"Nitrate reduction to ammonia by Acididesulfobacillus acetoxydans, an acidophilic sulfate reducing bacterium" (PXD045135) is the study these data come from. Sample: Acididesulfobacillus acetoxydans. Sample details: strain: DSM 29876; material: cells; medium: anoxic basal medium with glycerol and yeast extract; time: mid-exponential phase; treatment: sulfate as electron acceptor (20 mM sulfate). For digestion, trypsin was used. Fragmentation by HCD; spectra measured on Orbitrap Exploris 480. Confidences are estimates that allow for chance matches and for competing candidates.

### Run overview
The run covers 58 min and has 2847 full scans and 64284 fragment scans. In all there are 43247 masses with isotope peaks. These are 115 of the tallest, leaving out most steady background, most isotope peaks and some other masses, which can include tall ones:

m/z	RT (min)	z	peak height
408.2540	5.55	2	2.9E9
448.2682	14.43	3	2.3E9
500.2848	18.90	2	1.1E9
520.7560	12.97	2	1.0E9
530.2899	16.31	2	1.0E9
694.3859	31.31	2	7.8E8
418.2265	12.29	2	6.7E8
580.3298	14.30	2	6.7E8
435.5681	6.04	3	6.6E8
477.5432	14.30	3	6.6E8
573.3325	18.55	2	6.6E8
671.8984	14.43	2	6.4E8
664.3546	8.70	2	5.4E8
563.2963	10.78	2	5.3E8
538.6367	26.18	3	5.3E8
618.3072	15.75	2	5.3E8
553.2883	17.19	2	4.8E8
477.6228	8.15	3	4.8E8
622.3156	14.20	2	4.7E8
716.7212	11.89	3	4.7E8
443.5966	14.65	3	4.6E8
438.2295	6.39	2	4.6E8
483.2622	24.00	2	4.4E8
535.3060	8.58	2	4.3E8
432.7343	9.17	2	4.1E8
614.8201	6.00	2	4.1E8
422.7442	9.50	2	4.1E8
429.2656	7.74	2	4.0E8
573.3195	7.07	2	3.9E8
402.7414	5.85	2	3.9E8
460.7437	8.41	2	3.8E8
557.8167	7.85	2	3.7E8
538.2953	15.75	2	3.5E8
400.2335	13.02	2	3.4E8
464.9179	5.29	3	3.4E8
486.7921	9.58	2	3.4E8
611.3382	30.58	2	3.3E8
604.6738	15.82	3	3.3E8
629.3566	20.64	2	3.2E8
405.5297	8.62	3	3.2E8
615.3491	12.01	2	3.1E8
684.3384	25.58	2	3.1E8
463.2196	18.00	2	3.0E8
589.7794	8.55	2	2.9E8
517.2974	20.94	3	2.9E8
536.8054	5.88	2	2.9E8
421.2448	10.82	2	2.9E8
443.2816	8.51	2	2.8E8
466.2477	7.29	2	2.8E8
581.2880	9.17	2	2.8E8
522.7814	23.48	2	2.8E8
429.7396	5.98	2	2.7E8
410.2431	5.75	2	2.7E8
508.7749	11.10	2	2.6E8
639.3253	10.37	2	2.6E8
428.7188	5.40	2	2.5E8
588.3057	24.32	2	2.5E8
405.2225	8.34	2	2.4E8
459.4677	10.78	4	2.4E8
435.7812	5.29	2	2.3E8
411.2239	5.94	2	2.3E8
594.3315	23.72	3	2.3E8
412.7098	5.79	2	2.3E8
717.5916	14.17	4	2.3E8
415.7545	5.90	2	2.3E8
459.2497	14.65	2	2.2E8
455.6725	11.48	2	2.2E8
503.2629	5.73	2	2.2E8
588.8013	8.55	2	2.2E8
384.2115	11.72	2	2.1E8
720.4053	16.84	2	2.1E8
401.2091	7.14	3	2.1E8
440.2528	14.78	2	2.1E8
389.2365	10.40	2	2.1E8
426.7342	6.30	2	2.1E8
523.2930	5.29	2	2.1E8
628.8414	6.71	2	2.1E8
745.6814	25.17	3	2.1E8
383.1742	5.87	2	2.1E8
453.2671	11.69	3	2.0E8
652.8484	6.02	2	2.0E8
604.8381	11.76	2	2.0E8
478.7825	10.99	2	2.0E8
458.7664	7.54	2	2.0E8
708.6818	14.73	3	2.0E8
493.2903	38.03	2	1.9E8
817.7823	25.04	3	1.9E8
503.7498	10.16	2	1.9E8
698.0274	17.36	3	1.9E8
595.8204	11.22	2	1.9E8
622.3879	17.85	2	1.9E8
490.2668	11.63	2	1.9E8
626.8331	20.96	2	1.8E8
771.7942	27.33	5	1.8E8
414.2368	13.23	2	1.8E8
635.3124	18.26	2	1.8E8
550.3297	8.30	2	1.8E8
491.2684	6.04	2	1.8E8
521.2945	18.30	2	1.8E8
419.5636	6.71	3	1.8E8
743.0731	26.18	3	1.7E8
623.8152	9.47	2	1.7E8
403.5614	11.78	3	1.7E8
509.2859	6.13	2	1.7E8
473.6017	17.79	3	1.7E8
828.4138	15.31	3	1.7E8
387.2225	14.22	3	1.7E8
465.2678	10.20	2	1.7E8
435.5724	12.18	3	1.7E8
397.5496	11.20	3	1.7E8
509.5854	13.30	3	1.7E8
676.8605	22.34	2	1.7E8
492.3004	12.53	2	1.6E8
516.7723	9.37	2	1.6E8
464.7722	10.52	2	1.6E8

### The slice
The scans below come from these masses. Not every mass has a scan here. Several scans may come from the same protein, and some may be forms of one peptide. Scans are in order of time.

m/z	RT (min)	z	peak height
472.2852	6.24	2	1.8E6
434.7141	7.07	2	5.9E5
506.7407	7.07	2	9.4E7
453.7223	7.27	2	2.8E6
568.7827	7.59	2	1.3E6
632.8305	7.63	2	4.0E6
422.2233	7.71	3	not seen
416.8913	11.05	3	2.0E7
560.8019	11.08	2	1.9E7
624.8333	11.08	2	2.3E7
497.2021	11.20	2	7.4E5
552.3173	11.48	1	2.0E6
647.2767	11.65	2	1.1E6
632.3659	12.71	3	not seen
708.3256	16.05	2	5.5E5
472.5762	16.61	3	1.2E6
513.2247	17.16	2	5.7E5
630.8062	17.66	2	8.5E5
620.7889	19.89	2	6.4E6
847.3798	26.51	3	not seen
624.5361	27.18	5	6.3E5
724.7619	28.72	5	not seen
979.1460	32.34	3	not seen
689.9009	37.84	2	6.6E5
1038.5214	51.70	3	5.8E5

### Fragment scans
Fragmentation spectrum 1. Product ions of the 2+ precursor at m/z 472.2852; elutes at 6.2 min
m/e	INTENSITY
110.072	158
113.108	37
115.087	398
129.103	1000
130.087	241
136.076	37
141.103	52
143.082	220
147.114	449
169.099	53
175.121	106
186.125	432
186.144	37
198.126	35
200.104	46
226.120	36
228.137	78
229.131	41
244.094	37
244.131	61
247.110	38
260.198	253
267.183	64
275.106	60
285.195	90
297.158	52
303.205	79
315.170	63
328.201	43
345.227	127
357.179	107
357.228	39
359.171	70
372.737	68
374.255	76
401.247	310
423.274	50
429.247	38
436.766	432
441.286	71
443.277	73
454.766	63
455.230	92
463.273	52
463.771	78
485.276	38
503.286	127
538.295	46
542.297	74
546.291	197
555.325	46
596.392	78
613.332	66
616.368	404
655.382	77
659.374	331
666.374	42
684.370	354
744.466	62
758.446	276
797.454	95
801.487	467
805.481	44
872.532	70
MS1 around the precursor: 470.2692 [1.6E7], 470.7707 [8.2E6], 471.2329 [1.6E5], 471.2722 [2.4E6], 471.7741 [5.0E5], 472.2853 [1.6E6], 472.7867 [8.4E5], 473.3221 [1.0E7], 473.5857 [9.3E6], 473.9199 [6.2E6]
Ion assignments: 147.114 is y1, 260.198 is y2, 503.286 is y4, 616.368 is y5, 744.466 is y6, 372.737 is y6²⁺, 801.487 is y7, 401.247 is y7²⁺, 872.532 is y8, 436.766 is y8²⁺, 143.082 is b2, 200.104 is b3, 328.201 is b4, 441.286 is b5, 555.325 is b6, 684.370 is b7, 797.454 is b8, 129.103 is y1-H2O, 130.087 is y1-NH3, 485.276 is y4-H2O, 423.274 is b5-H2O, 538.295 is b6-NH3, 115.087 is a2, 463.771 is parent-NH3²⁺, 186.125 is int GK, 228.137 is int LN, 244.094 is int NE, 357.179 is int LNE
Possible peptides: {"AAGKLNEIK": 0.99}

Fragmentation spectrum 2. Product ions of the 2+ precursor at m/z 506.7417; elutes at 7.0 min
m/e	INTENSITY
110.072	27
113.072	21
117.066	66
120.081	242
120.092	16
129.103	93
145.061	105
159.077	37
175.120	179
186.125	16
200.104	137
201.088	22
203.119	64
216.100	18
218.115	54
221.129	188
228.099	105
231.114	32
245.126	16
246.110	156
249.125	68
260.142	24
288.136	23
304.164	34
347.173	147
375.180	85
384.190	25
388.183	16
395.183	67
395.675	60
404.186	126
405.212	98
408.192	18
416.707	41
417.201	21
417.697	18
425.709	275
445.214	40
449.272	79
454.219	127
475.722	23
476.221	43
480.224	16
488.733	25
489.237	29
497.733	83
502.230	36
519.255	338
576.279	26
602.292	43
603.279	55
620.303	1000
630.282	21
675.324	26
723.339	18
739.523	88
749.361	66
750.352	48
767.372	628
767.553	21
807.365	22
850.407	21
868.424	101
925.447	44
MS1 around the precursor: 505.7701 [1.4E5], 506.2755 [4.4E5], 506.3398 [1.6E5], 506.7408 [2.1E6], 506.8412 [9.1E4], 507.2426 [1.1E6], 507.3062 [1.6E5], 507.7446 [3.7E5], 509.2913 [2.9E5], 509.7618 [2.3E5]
Ion assignments: 175.120 is y1, 304.164 is y2, 405.212 is y3, 519.255 is y4, 620.303 is y5, 767.372 is y6, 384.190 is y6²⁺, 868.424 is y7, 925.447 is y8, 145.061 is b2, 246.110 is b3, 388.183 is y3-NH3, 502.230 is y4-NH3, 602.292 is y5-H2O, 603.279 is y5-NH3, 749.361 is y6-H2O, 750.352 is y6-NH3, 375.180 is y6-H2O²⁺, 850.407 is y7-H2O, 425.709 is y7-H2O²⁺, 454.219 is y8-H2O²⁺, 228.099 is b3-H2O, 476.221 is b5-H2O, 117.066 is a2, 218.115 is a3, 497.733 is parent-H2O²⁺, 159.077 is int GT, 216.100 is int TN, 221.129 is int TF-CO, 231.114 is int TF-H2O, 249.125 is int TF, 120.081 is imm. F
Possible peptides: {"SGTFTNTER": 0.99}

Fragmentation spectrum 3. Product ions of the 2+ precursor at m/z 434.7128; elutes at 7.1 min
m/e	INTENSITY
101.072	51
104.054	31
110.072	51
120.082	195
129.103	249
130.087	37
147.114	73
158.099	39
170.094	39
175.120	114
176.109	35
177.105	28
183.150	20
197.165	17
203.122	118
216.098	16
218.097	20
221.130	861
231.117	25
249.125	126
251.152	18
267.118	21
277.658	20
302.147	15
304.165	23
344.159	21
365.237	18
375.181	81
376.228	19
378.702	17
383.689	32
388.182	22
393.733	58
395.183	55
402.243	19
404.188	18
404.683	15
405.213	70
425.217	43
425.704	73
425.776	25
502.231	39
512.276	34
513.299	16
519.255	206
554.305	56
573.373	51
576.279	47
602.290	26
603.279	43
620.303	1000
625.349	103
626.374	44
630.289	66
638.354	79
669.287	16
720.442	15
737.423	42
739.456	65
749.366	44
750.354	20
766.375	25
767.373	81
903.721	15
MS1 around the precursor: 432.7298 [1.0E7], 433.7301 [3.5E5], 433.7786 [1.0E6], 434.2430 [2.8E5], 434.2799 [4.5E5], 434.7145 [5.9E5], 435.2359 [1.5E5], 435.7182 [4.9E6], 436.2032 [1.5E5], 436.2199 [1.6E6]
Relative to scan 2, the neutral mass is about 144.06 Da lighter. The two peak together, so the shorter may have broken off the longer in the ion source. Shared peaks include that scan's y1, y2, y3, y4, y5 and y6.
Ion assignments: 175.120 is y1, 304.165 is y2, 405.213 is y3, 519.255 is y4, 620.303 is y5, 767.373 is y6, 249.125 is b2, 388.182 is y3-NH3, 502.231 is y4-NH3, 602.290 is y5-H2O, 603.279 is y5-NH3, 749.366 is y6-H2O, 375.181 is y6-H2O²⁺, 231.117 is b2-H2O, 221.130 is a2, 216.098 is int TN, 120.082 is imm. F
Possible peptides: {"TFTNTER": 0.99}

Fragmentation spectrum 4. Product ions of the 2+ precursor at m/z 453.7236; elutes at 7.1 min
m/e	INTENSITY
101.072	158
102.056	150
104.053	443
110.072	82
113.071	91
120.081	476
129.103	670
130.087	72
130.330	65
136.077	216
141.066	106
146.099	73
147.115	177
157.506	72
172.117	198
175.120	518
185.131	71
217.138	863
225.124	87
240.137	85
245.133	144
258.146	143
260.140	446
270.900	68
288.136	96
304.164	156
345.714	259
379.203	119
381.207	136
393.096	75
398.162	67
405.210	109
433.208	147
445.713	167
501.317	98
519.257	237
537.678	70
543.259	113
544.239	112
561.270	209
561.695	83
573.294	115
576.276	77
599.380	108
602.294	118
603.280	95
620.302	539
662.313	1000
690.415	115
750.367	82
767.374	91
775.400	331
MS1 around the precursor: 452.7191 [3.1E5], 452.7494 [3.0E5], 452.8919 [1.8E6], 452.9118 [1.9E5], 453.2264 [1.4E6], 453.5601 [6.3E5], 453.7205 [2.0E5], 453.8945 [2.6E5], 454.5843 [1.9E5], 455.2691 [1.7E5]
Ion assignments: 175.120 is y1, 304.164 is y2, 433.208 is y3, 561.270 is y4, 662.313 is y5, 775.400 is y6, 245.133 is b2, 603.280 is b5, 543.259 is y4-H2O, 544.239 is y4-NH3, 379.203 is y6-H2O²⁺, 217.138 is a2, 101.072 is imm. Q, 102.056 is imm. E, 104.053 is imm. M
Possible peptides: {"MLTQEER": 0.99}

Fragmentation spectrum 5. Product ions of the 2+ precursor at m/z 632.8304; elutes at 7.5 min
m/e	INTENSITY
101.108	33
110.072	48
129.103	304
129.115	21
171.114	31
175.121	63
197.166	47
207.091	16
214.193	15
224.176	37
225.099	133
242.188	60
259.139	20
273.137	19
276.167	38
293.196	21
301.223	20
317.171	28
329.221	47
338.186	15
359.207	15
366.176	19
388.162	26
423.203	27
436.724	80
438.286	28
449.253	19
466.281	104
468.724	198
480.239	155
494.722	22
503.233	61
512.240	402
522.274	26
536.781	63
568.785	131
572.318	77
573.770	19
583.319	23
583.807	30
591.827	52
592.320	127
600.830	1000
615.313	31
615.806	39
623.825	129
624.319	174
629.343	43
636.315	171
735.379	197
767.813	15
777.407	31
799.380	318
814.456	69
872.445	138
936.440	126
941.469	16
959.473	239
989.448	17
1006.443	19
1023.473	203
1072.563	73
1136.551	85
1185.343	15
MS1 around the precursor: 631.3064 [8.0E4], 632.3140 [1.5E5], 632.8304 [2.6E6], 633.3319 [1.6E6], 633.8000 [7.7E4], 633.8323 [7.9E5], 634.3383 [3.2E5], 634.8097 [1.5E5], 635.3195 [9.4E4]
Ion assignments: 175.121 is y1, 276.167 is y2, 423.203 is y3, 522.274 is y4, 636.315 is y5, 799.380 is y6, 936.440 is y7, 468.724 is y7²⁺, 1023.473 is y8, 512.240 is y8²⁺, 1136.551 is y9, 568.785 is y9²⁺, 242.188 is b2, 329.221 is b3, 466.281 is b4, 629.343 is b5, 259.139 is y2-NH3, 359.207 is y3-CH4SO, 572.318 is y5-CH4SO, 735.379 is y6-CH4SO, 872.445 is y7-CH4SO, 436.724 is y7-CH4SO²⁺, 959.473 is y8-CH4SO, 1006.443 is y8-NH3, 480.239 is y8-CH4SO²⁺, 503.233 is y8-H2O²⁺, 1072.563 is y9-CH4SO, 536.781 is y9-CH4SO²⁺, 224.176 is b2-H2O, 449.253 is b4-NH3, 101.108 is a1, 214.193 is a2, 301.223 is a3, 438.286 is a4, 600.830 is parent-CH4SO²⁺, 623.825 is parent-H2O²⁺, 624.319 is parent-NH3²⁺, 225.099 is int SH, 338.186 is int LSH, 388.162 is int SHY, 110.072 is imm. H, 129.115 is imm. R
Possible peptides: {"KLSHYNVM[+15.9949]TR": 0.99}

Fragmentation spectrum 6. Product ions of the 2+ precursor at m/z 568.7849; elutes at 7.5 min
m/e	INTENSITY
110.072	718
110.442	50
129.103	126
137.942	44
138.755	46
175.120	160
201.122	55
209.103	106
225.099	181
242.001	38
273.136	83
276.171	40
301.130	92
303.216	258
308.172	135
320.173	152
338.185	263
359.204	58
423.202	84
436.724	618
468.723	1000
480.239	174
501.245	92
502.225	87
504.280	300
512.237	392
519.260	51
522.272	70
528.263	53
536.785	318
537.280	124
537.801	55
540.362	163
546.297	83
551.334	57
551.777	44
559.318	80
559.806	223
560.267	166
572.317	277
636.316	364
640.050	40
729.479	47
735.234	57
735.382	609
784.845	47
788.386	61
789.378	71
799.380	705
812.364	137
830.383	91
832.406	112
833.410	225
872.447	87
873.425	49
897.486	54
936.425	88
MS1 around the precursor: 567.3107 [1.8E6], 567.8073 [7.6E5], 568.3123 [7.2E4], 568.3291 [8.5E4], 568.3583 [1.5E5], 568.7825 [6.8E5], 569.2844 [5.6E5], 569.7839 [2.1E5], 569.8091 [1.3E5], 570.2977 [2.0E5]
Compared with scan 5, the neutral mass is about 128.09 Da lighter. The peaks in common include that scan's y2, y3, y4, y5, y6, y7, y7²⁺ and y8²⁺. Shifted by that mass: scan 5's b4 to 338.185 (b3 here), b5 to 501.245 (b4 here).
Ion assignments: 175.120 is y1, 276.171 is y2, 423.202 is y3, 522.272 is y4, 636.316 is y5, 799.380 is y6, 936.425 is y7, 468.723 is y7²⁺, 512.237 is y8²⁺, 201.122 is b2, 338.185 is b3, 501.245 is b4, 359.204 is y3-CH4SO, 572.317 is y5-CH4SO, 735.382 is y6-CH4SO, 436.724 is y7-CH4SO²⁺, 480.239 is y8-CH4SO²⁺, 320.173 is b3-H2O, 536.785 is parent-CH4SO²⁺, 560.267 is parent-NH3²⁺, 225.099 is int SH, 273.136 is int HY-CO, 301.130 is int HY, 110.072 is imm. H
Possible peptides: {"LSHYNVM[+15.9949]TR": 0.99}

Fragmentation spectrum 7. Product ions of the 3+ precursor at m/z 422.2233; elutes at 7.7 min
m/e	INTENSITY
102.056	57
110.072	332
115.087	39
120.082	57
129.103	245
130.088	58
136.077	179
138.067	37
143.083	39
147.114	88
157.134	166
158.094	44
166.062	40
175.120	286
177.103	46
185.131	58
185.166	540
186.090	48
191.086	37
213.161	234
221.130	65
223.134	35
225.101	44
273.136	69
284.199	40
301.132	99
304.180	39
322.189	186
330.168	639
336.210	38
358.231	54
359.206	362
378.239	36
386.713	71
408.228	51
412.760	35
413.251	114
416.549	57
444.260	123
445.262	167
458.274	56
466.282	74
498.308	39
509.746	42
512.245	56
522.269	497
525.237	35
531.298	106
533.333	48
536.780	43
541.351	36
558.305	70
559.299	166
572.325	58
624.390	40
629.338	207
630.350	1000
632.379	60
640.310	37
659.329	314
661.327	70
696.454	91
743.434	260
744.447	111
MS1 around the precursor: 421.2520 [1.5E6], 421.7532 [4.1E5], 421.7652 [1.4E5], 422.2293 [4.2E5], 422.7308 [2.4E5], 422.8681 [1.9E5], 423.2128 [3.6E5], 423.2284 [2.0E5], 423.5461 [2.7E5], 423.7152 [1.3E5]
The same neutral mass as scan 5, in a different charge state and at about the same time. The peaks in common include scan 5's b4, b5, y1, y4 and y8²⁺.
Ion assignments: 175.120 is y1, 522.269 is y4, 512.245 is y8²⁺, 466.282 is b4, 629.338 is b5, 158.094 is y1-NH3, 359.206 is y3-CH4SO, 458.274 is y4-CH4SO, 416.549 is parent-NH3³⁺, 110.072 is imm. H, 136.077 is imm. Y
Possible peptides: {"KLSHYNVM[+15.9949]TR": 0.95}

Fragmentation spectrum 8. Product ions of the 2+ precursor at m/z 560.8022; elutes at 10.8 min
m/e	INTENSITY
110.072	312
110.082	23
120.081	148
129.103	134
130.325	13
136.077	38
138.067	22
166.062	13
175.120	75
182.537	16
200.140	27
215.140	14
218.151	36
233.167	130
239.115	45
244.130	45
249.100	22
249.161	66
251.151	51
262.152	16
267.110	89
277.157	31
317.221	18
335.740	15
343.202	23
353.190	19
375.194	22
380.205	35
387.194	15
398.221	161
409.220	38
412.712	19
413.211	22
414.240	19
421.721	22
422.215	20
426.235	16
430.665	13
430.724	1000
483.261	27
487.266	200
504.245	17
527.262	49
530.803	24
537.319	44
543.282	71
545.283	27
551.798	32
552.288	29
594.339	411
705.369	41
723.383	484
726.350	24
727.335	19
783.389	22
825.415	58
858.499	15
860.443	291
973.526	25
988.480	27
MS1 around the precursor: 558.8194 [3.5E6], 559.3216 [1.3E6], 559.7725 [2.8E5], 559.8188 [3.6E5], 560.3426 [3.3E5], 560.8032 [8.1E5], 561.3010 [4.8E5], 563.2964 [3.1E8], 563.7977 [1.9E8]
Ion assignments: 175.120 is y1, 262.152 is y2, 409.220 is y3, 537.319 is y4, 594.339 is y5, 723.383 is y6, 860.443 is y7, 430.724 is y7²⁺, 973.526 is y8, 487.266 is y8²⁺, 398.221 is b3, 527.262 is b4, 705.369 is y6-H2O, 353.190 is y6-H2O²⁺, 422.215 is y7-NH3²⁺, 233.167 is a2, 551.798 is parent-H2O²⁺, 552.288 is parent-NH3²⁺, 239.115 is int HE-CO, 249.100 is int HE-H2O, 251.151 is int LH, 267.110 is int HE, 110.072 is imm. H, 120.081 is imm. F
Possible peptides: {"FLHEGKFSR": 0.99}

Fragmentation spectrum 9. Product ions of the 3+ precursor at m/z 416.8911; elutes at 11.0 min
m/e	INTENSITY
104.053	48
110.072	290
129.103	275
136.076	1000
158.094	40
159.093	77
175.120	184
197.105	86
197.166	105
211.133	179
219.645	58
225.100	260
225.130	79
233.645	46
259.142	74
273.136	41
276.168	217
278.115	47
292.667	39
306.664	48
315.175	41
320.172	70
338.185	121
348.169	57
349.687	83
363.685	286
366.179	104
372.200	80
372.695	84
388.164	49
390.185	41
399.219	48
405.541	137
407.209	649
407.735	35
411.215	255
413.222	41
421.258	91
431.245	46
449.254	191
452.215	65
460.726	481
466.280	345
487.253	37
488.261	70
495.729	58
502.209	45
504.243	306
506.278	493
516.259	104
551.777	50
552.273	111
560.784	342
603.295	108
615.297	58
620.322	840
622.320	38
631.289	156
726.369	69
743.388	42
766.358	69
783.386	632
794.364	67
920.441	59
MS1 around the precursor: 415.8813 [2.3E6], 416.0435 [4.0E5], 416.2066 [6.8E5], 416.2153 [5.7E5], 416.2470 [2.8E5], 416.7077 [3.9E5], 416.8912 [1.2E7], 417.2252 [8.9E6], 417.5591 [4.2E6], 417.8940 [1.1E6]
Against scan 5, this peptide measures about 15.99 Da lighter. Recurring here: scan 5's b4, y1 and y2. Moved by the same mass: that scan's y3 to 407.209, y4 to 506.278, y5 to 620.322, y6 to 783.386, y7 to 920.441.
Ion assignments: 175.120 is y1, 276.168 is y2, 407.209 is y3, 506.278 is y4, 620.322 is y5, 783.386 is y6, 920.441 is y7, 460.726 is y7²⁺, 504.243 is y8²⁺, 560.784 is y9²⁺, 466.280 is b4, 233.645 is b4²⁺, 315.175 is b5²⁺, 743.388 is b6, 372.200 is b6²⁺, 487.253 is b8²⁺, 158.094 is y1-NH3, 259.142 is y2-NH3, 390.185 is y3-NH3, 603.295 is y5-NH3, 766.358 is y6-NH3, 452.215 is y7-NH3²⁺, 495.729 is y8-NH3²⁺, 551.777 is y9-H2O²⁺, 552.273 is y9-NH3²⁺, 449.254 is b4-NH3, 225.130 is b4-NH3²⁺, 306.664 is b5-NH3²⁺, 363.685 is b6-NH3²⁺, 413.222 is b7-NH3²⁺, 411.215 is parent-NH3³⁺, 197.105 is int SH-CO, 225.100 is int SH, 278.115 is int YN, 320.172 is int LSH-H2O, 338.185 is int LSH, 388.164 is int SHY, 502.209 is int SHYN, 104.053 is imm. M, 110.072 is imm. H, 136.076 is imm. Y
Possible peptides: {"KLSHYNVMTR": 0.99}

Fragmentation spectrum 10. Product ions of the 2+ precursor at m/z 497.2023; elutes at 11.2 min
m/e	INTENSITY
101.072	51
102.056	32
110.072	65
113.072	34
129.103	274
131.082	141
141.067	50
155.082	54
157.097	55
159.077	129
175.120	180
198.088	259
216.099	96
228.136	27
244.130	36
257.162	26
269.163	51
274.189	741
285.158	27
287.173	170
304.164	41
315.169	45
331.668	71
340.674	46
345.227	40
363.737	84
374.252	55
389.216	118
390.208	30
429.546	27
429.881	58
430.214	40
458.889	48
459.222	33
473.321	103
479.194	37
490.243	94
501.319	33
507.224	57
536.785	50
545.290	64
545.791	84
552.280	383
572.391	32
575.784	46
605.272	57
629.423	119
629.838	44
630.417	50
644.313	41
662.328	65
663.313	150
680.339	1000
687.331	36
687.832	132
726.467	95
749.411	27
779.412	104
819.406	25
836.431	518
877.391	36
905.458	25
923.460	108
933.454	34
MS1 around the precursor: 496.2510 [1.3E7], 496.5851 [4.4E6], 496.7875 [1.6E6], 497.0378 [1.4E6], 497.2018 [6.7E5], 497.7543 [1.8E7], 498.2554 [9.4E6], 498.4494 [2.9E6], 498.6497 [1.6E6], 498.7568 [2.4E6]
Ion assignments: 175.120 is y1, 304.164 is y2, 490.243 is y3, 605.272 is y4, 102.056 is a1, 159.077 is a2
Possible peptides: {"EGSDDWER": 0.90}
Likely also present: ASGVQYDVR, charge 2, m/z 497.75; its peaks: 216.099 is b3, 274.189 is y2, 315.169 is b4, 389.216 is y3, 552.280 is y4, 680.339 is y5, 836.431 is y7, 923.460 is y8

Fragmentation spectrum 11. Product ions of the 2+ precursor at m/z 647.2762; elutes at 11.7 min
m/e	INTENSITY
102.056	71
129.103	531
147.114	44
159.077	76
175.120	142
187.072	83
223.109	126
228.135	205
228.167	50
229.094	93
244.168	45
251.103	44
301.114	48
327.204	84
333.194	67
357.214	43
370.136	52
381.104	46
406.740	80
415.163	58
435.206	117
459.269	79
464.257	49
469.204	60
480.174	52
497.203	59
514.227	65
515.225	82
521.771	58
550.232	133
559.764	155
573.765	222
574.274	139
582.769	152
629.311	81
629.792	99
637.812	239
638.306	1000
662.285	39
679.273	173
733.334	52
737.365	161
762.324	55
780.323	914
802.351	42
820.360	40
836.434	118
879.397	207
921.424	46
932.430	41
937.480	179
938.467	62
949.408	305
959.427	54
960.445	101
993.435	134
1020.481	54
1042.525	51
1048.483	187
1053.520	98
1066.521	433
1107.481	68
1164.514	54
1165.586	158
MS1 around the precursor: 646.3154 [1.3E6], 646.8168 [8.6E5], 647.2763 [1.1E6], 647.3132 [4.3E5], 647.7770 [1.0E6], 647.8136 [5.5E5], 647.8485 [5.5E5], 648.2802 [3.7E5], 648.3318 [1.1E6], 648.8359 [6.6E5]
Ion assignments: 175.120 is y1, 435.206 is y3, 550.232 is y4, 679.273 is y5, 780.323 is y6, 879.397 is y7, 993.435 is y8, 1107.481 is y9, 187.072 is b2, 301.114 is b3, 415.163 is b4, 514.227 is b5, 497.203 is b5-NH3, 159.077 is a2, 102.056 is imm. E
Possible peptides: {"GENNVTEDMER": 0.99}
Likely also present: KVETVYDNVAR, charge 2, m/z 647.35; its peaks: 357.214 is b3, 459.269 is y4, 737.365 is y6, 836.434 is y7, 937.480 is y8, 1066.521 is y9, 1165.586 is y10

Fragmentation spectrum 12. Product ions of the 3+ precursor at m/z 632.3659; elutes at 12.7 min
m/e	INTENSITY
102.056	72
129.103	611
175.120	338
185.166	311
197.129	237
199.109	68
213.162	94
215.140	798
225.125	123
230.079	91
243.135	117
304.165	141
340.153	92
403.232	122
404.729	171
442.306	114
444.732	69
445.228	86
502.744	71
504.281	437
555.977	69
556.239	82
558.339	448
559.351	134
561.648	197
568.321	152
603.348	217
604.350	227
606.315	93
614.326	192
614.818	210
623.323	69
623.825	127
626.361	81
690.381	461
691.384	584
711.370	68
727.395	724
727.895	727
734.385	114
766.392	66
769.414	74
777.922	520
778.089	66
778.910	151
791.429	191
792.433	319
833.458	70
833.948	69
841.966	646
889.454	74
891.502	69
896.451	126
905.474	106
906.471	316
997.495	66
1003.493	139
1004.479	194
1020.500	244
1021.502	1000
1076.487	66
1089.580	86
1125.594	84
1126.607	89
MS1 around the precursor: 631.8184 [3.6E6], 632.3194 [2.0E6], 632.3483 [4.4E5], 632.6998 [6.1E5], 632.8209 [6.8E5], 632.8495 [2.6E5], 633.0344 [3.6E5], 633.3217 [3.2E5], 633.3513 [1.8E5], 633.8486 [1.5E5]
Ion assignments: 175.120 is y1, 558.339 is y5, 727.395 is y13²⁺, 777.922 is y14²⁺, 841.966 is y15²⁺, 561.648 is y15³⁺, 891.502 is y16²⁺, 213.162 is b2, 442.306 is b4, 833.458 is y15-NH3²⁺, 603.348 is b11-NH3²⁺, 185.166 is a2, 626.361 is parent-H2O³⁺, 102.056 is imm. E, 727.895 is y13²⁺ M+1
Possible peptides: {"IVKTPEGRVEIDPTGKR": 0.90}
Likely also present: EIDNTSVTVER, charge 2, m/z 631.82; its peaks: 243.135 is b2, 304.165 is y2, 403.232 is y3, 504.281 is y4, 690.381 is y6, 791.429 is y7, 905.474 is y8, 1020.500 is y9

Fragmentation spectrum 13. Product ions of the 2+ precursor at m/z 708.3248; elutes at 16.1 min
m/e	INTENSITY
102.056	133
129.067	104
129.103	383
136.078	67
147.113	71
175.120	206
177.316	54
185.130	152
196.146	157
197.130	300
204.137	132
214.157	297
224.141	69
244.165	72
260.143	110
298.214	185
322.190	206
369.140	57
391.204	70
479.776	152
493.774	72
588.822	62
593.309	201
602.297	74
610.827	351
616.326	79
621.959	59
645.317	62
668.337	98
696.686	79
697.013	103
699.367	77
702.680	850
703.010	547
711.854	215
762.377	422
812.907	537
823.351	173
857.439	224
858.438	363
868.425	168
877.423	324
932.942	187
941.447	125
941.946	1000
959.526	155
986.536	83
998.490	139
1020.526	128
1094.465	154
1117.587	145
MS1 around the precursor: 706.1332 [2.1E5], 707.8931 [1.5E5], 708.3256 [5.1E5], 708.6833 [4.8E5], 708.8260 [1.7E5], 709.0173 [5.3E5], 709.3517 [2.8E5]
Ion assignments: 175.120 is y1, 322.190 is y2, 593.309 is y5, 823.351 is b7, 1094.465 is b10, 102.056 is imm. E, 136.078 is imm. Y
Possible peptides: {"YARGEMDAAEFR": 0.90}

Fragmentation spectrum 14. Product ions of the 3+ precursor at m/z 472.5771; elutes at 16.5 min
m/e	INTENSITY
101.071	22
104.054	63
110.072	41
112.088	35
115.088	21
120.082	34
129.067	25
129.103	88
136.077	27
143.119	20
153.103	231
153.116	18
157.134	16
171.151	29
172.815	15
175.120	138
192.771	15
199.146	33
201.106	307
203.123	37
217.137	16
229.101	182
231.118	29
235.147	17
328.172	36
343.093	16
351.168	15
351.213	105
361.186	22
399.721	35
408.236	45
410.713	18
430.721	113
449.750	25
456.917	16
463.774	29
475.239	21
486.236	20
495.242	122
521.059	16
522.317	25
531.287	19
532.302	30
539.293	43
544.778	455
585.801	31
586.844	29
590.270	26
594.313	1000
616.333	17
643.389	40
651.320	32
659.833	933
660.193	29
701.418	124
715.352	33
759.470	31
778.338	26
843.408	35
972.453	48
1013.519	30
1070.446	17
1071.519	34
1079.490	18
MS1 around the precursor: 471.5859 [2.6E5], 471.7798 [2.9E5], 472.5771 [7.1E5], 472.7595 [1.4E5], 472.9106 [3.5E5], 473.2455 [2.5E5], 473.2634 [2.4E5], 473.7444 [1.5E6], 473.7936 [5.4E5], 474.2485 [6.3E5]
Ion assignments: none made
Possible peptides: unassigned

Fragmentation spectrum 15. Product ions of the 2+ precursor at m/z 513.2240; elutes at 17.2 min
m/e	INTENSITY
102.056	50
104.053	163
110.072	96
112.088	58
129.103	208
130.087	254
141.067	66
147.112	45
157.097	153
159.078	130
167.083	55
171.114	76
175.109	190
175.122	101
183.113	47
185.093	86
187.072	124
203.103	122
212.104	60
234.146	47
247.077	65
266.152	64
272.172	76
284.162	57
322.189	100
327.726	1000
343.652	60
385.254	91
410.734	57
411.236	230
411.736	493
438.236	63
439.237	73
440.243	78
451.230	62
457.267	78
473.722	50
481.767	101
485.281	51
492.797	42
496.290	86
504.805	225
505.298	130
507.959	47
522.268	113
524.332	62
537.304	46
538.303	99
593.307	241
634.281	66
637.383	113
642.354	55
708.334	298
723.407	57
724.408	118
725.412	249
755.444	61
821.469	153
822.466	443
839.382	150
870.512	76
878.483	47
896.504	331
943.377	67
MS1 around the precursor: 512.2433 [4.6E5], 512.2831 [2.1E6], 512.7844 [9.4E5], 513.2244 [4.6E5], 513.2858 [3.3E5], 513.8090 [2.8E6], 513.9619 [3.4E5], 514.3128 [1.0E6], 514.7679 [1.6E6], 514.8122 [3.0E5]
Against scan 13, this peptide measures about 390.20 Da lighter. Shared peaks include that scan's y1, y2 and y5.
Ion assignments: 175.122 is y1, 322.189 is y2, 451.230 is y3, 522.268 is y4, 593.307 is y5, 708.334 is y6, 839.382 is y7, 187.072 is b2, 159.078 is a2, 102.056 is imm. E, 104.053 is imm. M, 112.088 is imm. R-NH3
Possible peptides: {"GEMDAAEFR": 0.99}

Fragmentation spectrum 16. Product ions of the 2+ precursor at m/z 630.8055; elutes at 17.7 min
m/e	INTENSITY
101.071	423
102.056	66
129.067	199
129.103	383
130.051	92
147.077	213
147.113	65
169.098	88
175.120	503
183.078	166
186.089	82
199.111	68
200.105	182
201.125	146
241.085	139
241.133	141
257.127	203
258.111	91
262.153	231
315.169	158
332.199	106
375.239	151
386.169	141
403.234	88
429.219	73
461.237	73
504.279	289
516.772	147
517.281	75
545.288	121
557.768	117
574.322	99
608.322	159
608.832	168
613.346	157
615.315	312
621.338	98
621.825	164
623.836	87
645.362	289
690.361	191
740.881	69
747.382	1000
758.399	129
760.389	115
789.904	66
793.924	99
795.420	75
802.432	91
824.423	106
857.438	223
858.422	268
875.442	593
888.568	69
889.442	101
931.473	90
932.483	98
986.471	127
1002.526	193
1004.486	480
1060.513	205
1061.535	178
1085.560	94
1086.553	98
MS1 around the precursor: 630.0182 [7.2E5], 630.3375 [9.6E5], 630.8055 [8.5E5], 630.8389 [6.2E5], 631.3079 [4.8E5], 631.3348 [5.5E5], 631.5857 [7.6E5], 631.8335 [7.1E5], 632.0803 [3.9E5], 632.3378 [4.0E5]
Ion assignments: 175.120 is y1, 262.153 is y2, 375.239 is y3, 504.279 is y4, 690.361 is y5, 747.382 is y6, 875.442 is y7, 1004.486 is y8, 129.067 is b2, 257.127 is b3, 386.169 is b4, 857.438 is y7-H2O, 858.422 is y7-NH3, 429.219 is y7-H2O²⁺, 986.471 is y8-H2O, 557.768 is y9-H2O²⁺, 101.071 is a2, 186.089 is int GQ, 201.125 is int IS, 258.111 is int QE, 102.056 is imm. E
Possible peptides: {"AGQEQGWEISR": 0.99}

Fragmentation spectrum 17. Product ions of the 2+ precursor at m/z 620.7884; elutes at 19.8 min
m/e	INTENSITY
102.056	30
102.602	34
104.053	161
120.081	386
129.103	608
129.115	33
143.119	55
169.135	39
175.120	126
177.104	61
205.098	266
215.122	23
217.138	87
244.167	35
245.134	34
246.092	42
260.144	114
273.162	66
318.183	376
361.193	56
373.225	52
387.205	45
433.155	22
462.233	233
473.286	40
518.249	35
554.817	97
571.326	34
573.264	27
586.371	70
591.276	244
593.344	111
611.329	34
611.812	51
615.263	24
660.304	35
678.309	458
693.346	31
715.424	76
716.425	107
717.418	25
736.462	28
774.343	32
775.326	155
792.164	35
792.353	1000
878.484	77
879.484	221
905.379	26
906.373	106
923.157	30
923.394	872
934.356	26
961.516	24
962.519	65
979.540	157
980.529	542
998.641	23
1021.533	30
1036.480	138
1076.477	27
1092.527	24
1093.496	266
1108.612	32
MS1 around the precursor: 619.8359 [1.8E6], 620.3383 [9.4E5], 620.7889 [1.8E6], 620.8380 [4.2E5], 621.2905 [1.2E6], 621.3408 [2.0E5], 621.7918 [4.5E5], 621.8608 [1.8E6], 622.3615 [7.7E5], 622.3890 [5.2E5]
Ion assignments: 175.120 is y1, 462.233 is y4, 591.276 is y5, 678.309 is y6, 792.353 is y7, 923.394 is y8, 1036.480 is y9, 1093.496 is y10, 205.098 is b2, 318.183 is b3, 387.205 is y3-H2O, 573.264 is y5-H2O, 660.304 is y6-H2O, 774.343 is y7-H2O, 775.326 is y7-NH3, 905.379 is y8-H2O, 906.373 is y8-NH3, 1076.477 is y10-NH3, 177.104 is a2, 217.138 is int LM-CO, 245.134 is int LM, 246.092 is int MN, 102.056 is imm. E, 104.053 is imm. M, 120.081 is imm. F, 129.115 is imm. R
Possible peptides: {"FGLMNSEGTER": 0.99}
Likely also present: MKTYELANLR, charge 2, m/z 619.83; its peaks: 260.144 is b2, 361.193 is b3, 473.286 is y4, 586.371 is y5, 878.484 is y7

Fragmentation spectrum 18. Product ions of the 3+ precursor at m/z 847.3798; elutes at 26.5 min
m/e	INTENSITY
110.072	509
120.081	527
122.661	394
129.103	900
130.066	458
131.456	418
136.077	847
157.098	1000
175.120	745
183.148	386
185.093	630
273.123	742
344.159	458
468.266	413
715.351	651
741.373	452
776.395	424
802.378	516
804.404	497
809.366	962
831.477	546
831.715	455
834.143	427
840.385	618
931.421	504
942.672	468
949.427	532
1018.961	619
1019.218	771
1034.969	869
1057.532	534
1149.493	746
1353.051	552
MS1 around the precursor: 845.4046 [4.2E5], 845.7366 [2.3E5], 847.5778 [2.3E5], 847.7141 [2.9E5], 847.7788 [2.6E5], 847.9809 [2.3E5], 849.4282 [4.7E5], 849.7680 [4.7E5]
Ion assignments: 175.120 is y1, 715.351 is y6, 802.378 is y7, 949.427 is y8, 1149.493 is y10, 809.366 is y14²⁺, 273.123 is b3, 344.159 is b4, 136.077 is imm. Y
Possible peptides: {"NSAALESYSPEELAEM[+15.9949]SPQDAER": 0.90}

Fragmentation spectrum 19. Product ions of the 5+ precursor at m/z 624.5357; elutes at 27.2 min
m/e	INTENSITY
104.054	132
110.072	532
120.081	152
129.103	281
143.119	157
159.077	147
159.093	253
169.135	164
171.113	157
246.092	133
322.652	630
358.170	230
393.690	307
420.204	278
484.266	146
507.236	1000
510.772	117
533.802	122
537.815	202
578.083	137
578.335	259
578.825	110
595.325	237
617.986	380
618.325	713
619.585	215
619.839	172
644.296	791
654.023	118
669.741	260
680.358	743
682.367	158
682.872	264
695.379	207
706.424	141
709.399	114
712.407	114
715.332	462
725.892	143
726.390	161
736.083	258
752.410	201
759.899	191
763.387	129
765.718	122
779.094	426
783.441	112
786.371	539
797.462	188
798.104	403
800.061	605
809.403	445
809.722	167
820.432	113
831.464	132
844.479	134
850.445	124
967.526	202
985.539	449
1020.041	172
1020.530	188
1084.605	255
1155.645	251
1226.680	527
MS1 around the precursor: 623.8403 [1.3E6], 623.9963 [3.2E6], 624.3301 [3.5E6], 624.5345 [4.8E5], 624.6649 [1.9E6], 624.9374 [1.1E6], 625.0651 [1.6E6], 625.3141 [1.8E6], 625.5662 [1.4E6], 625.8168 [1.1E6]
Ion assignments: 752.410 is y13²⁺, 1020.041 is y18²⁺, 680.358 is y18³⁺, 850.445 is y22³⁺, 171.113 is b2, 695.379 is y12-NH3²⁺, 143.119 is a2, 110.072 is imm. H, 120.081 is imm. F, 159.093 is imm. W
Possible peptides: {"LGTQGLQWPVPTAEHPGTKFLHEGKFSR": 0.60}
Likely also present: GLLERIDTSVAAHSGMGR, charge 3, m/z 623.99; its peaks: 420.204 is y4, 507.236 is y5, 644.296 is y6, 715.332 is y7, 786.371 is y8, 797.462 is b7, 985.539 is b9, 1084.605 is b10, 1155.645 is b11, 1226.680 is b12

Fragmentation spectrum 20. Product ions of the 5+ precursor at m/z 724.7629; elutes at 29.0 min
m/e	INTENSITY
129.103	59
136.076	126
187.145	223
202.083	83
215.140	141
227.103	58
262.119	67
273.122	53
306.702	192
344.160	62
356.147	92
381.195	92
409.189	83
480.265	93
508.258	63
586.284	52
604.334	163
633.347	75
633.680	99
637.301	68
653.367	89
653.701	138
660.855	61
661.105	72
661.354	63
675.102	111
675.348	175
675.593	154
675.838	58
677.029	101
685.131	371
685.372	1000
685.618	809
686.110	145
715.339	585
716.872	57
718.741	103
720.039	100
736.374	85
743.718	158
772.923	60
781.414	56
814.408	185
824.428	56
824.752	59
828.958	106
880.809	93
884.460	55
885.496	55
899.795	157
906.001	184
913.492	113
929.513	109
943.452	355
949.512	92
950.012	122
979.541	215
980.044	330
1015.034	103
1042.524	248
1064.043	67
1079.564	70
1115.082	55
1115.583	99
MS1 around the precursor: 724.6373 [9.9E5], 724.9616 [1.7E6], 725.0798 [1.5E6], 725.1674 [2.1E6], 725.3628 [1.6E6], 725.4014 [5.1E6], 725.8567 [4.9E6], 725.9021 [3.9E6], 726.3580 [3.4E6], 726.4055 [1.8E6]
Ion assignments: 906.001 is y16²⁺, 604.334 is y16³⁺, 949.512 is y17²⁺, 633.347 is y17³⁺, 1015.034 is y18²⁺, 677.029 is y18³⁺, 1079.564 is y19²⁺, 720.039 is y19³⁺, 1115.082 is y20²⁺, 743.718 is y20³⁺, 781.414 is y21³⁺, 824.428 is y22³⁺, 899.795 is y24³⁺, 202.083 is b2, 273.122 is b3, 344.160 is b4, 586.284 is b6, 129.103 is y1-H2O, 685.372 is y6-H2O, 356.147 is int PEE, 136.076 is imm. Y, 633.680 is y17³⁺ M+1, 950.012 is y17²⁺ M+1, 1115.583 is y20²⁺ M+1
Possible peptides: {"NSAALESYSPEELAEMSPQDAERLGIKDGERVK": 0.90}

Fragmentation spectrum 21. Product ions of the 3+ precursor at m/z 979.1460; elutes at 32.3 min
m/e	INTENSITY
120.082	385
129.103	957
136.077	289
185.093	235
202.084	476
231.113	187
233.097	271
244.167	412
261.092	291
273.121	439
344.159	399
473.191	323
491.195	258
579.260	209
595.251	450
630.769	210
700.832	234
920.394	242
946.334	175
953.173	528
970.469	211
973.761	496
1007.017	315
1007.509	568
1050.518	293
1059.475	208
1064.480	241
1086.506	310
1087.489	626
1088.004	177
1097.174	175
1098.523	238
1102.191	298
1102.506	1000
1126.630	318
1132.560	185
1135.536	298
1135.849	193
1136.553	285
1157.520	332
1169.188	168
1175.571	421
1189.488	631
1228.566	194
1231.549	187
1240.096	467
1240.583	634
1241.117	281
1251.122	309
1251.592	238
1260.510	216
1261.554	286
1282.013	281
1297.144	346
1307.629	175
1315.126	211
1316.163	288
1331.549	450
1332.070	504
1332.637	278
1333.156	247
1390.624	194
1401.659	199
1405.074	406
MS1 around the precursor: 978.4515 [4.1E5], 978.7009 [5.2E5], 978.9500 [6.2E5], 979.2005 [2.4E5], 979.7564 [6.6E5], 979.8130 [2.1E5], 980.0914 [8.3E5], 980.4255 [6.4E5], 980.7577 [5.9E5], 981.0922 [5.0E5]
Against scan 20, this peptide measures about 684.36 Da lighter. Shared peaks include scan 20's b2, b3 and b4.
Ion assignments: 1126.630 is y10, 1007.017 is y18²⁺, 1050.518 is y19²⁺, 1175.571 is y21²⁺, 1240.096 is y22²⁺, 202.084 is b2, 273.121 is b3, 344.159 is b4, 129.103 is y1-H2O, 136.077 is imm. Y
Possible peptides: {"NSAALESYSPEELAEMSPQDAERLGIK": 0.90}

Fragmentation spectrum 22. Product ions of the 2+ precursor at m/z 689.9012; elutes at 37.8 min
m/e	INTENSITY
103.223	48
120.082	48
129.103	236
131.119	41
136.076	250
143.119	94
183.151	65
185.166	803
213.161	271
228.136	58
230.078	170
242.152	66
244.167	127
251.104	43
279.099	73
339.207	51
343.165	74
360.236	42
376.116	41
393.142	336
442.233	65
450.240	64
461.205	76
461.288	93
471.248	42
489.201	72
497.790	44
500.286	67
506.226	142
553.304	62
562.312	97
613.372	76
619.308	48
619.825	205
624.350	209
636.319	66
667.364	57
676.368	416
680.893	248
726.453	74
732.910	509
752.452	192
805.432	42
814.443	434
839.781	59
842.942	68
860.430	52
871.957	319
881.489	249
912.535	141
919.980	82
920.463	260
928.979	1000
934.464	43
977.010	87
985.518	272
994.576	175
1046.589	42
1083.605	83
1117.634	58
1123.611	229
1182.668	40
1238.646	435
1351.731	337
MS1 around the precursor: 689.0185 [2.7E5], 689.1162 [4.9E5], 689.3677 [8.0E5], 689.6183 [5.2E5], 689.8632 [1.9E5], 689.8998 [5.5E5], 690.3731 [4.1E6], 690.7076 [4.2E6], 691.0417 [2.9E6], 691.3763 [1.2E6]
Ion assignments: 244.167 is y2, 500.286 is y5, 613.372 is y6, 726.453 is y7, 912.535 is y8, 339.207 is b3, 129.103 is y1-H2O, 450.240 is b4-NH3, 636.319 is b5-NH3, 1046.589 is b9-H2O, 1117.634 is b10-H2O, 680.893 is parent-H2O²⁺
Possible peptides: {"QPLQWLLANAPK": 0.90}
Likely also present: VLNDYLLDELEKYTKRG, charge 3, m/z 690.37; its peaks: 213.161 is b2, 360.236 is y3, 442.233 is b4, 461.288 is y4, 624.350 is y5, 881.489 is y7, 994.576 is y8, 1123.611 is y9, 1238.646 is y10, 1351.731 is y11

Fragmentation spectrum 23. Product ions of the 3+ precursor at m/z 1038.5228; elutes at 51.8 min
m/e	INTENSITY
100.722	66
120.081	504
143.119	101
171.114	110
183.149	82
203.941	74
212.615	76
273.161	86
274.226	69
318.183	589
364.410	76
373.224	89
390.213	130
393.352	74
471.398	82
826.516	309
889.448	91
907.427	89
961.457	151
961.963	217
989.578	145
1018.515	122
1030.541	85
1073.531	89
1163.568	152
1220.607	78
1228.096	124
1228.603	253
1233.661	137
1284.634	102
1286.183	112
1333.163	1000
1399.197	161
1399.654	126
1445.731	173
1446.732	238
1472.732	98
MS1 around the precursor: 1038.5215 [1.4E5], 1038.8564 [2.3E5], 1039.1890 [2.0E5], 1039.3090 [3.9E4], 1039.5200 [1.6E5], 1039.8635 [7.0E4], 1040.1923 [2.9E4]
Ion assignments: 390.213 is y4, 826.516 is y8, 989.578 is y9, 1233.661 is y11, 1445.731 is y13, 961.457 is y17²⁺, 1163.568 is y20²⁺, 1228.096 is y21²⁺, 1284.634 is y22²⁺, 1333.163 is y23²⁺, 171.114 is b2, 318.183 is b3, 1073.531 is y19-NH3²⁺, 143.119 is a2, 120.081 is imm. F, 961.963 is y17²⁺ M+1, 1228.603 is y21²⁺ M+1, 1446.732 is y13 M+1
Possible peptides: {"GLFMPIEYQLPDELPDDEYPLLLGTGR and a sodium ion in place of a proton (+21.982 Da), position not fixed by the fragments": 0.40}

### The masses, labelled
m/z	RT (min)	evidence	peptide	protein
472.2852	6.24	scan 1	AAGKLNEIK	Probable membrane transporter protein (A0A8S0XB26)
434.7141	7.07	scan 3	TFTNTER	Formate dehydrogenase (A0A8S0WMR2)
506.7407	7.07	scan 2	SGTFTNTER	Formate dehydrogenase (A0A8S0WMR2)
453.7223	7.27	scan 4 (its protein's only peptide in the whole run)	MLTQEER	L-galactonate transporter (A0A8S0Y419) (rests on one peptide)
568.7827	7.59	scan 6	LSHYNVM[+15.9949]TR	Formate dehydrogenase (A0A8S0WMR2)
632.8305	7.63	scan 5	KLSHYNVM[+15.9949]TR	Formate dehydrogenase (A0A8S0WMR2)
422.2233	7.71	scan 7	KLSHYNVM[+15.9949]TR	Formate dehydrogenase (A0A8S0WMR2)
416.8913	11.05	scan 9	KLSHYNVMTR	Formate dehydrogenase (A0A8S0WMR2)
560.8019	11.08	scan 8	FLHEGKFSR	Formate dehydrogenase (A0A8S0WMR2)
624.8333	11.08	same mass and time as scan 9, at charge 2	KLSHYNVMTR	Formate dehydrogenase (A0A8S0WMR2)
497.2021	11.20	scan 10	EGSDDWER	UBA-like (A0A8S0Y4Z3)
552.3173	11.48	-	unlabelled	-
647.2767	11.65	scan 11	GENNVTEDMER	UBA-like (A0A8S0Y4Z3)
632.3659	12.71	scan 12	IVKTPEGRVEIDPTGKR	YlxR domain-containing protein (A0A8S0X6I2)
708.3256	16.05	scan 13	YARGEMDAAEFR	SHOCT domain protein (A0A8S0WP31)
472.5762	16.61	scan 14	unlabelled	-
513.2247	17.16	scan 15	GEMDAAEFR	SHOCT domain protein (A0A8S0WP31)
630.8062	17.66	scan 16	AGQEQGWEISR	Methylated-DNA--protein-cysteine methyltransferase (A0A8S0XVN8)
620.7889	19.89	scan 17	FGLMNSEGTER	Carbon monoxide dehydrogenase (A0A8S0W798)
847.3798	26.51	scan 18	NSAALESYSPEELAEM[+15.9949]SPQDAER	Formate dehydrogenase (A0A8S0WMR2)
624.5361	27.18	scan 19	LGTQGLQWPVPTAEHPGTKFLHEGKFSR (uncertain)	Formate dehydrogenase (A0A8S0WMR2), if the peptide is right
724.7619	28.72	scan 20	NSAALESYSPEELAEMSPQDAERLGIKDGERVK	Formate dehydrogenase (A0A8S0WMR2)
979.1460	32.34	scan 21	NSAALESYSPEELAEMSPQDAERLGIK	Formate dehydrogenase (A0A8S0WMR2)
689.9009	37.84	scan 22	QPLQWLLANAPK	Carbon monoxide dehydrogenase (A0A8S0W798)
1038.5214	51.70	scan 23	GLFMPIEYQLPDELPDDEYPLLLGTGR plus a sodium ion in place of a proton (+21.982 Da), site not determined (only a guess)	Formate dehydrogenase (A0A8S0WMR2), if the peptide is right

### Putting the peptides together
- Scans 2, 3, 5, 6, 7, 8, 9, 18, 20 and 21: 8 peptides of Formate dehydrogenase (DEACI_0613, A0A8S0WMR2). These scans cover residues 307-315, 394-402 and 432-474 of its 535 residues. Scans 19 and 23 may belong here too.
- Scans 10 and 11: 2 peptides of UBA-like (DEACI_1283, A0A8S0Y4Z3). These scans cover residues 47-57 and 137-144 of its 149 residues.
- Scans 13 and 15: 2 peptides of SHOCT domain protein (DEACI_1589, A0A8S0WP31). These scans cover residues 41-52 of its 60 residues.
- Scans 17 and 22: 2 peptides of Carbon monoxide dehydrogenase (DEACI_1092, A0A8S0W798). These scans cover residues 157-168 and 483-493 of its 635 residues.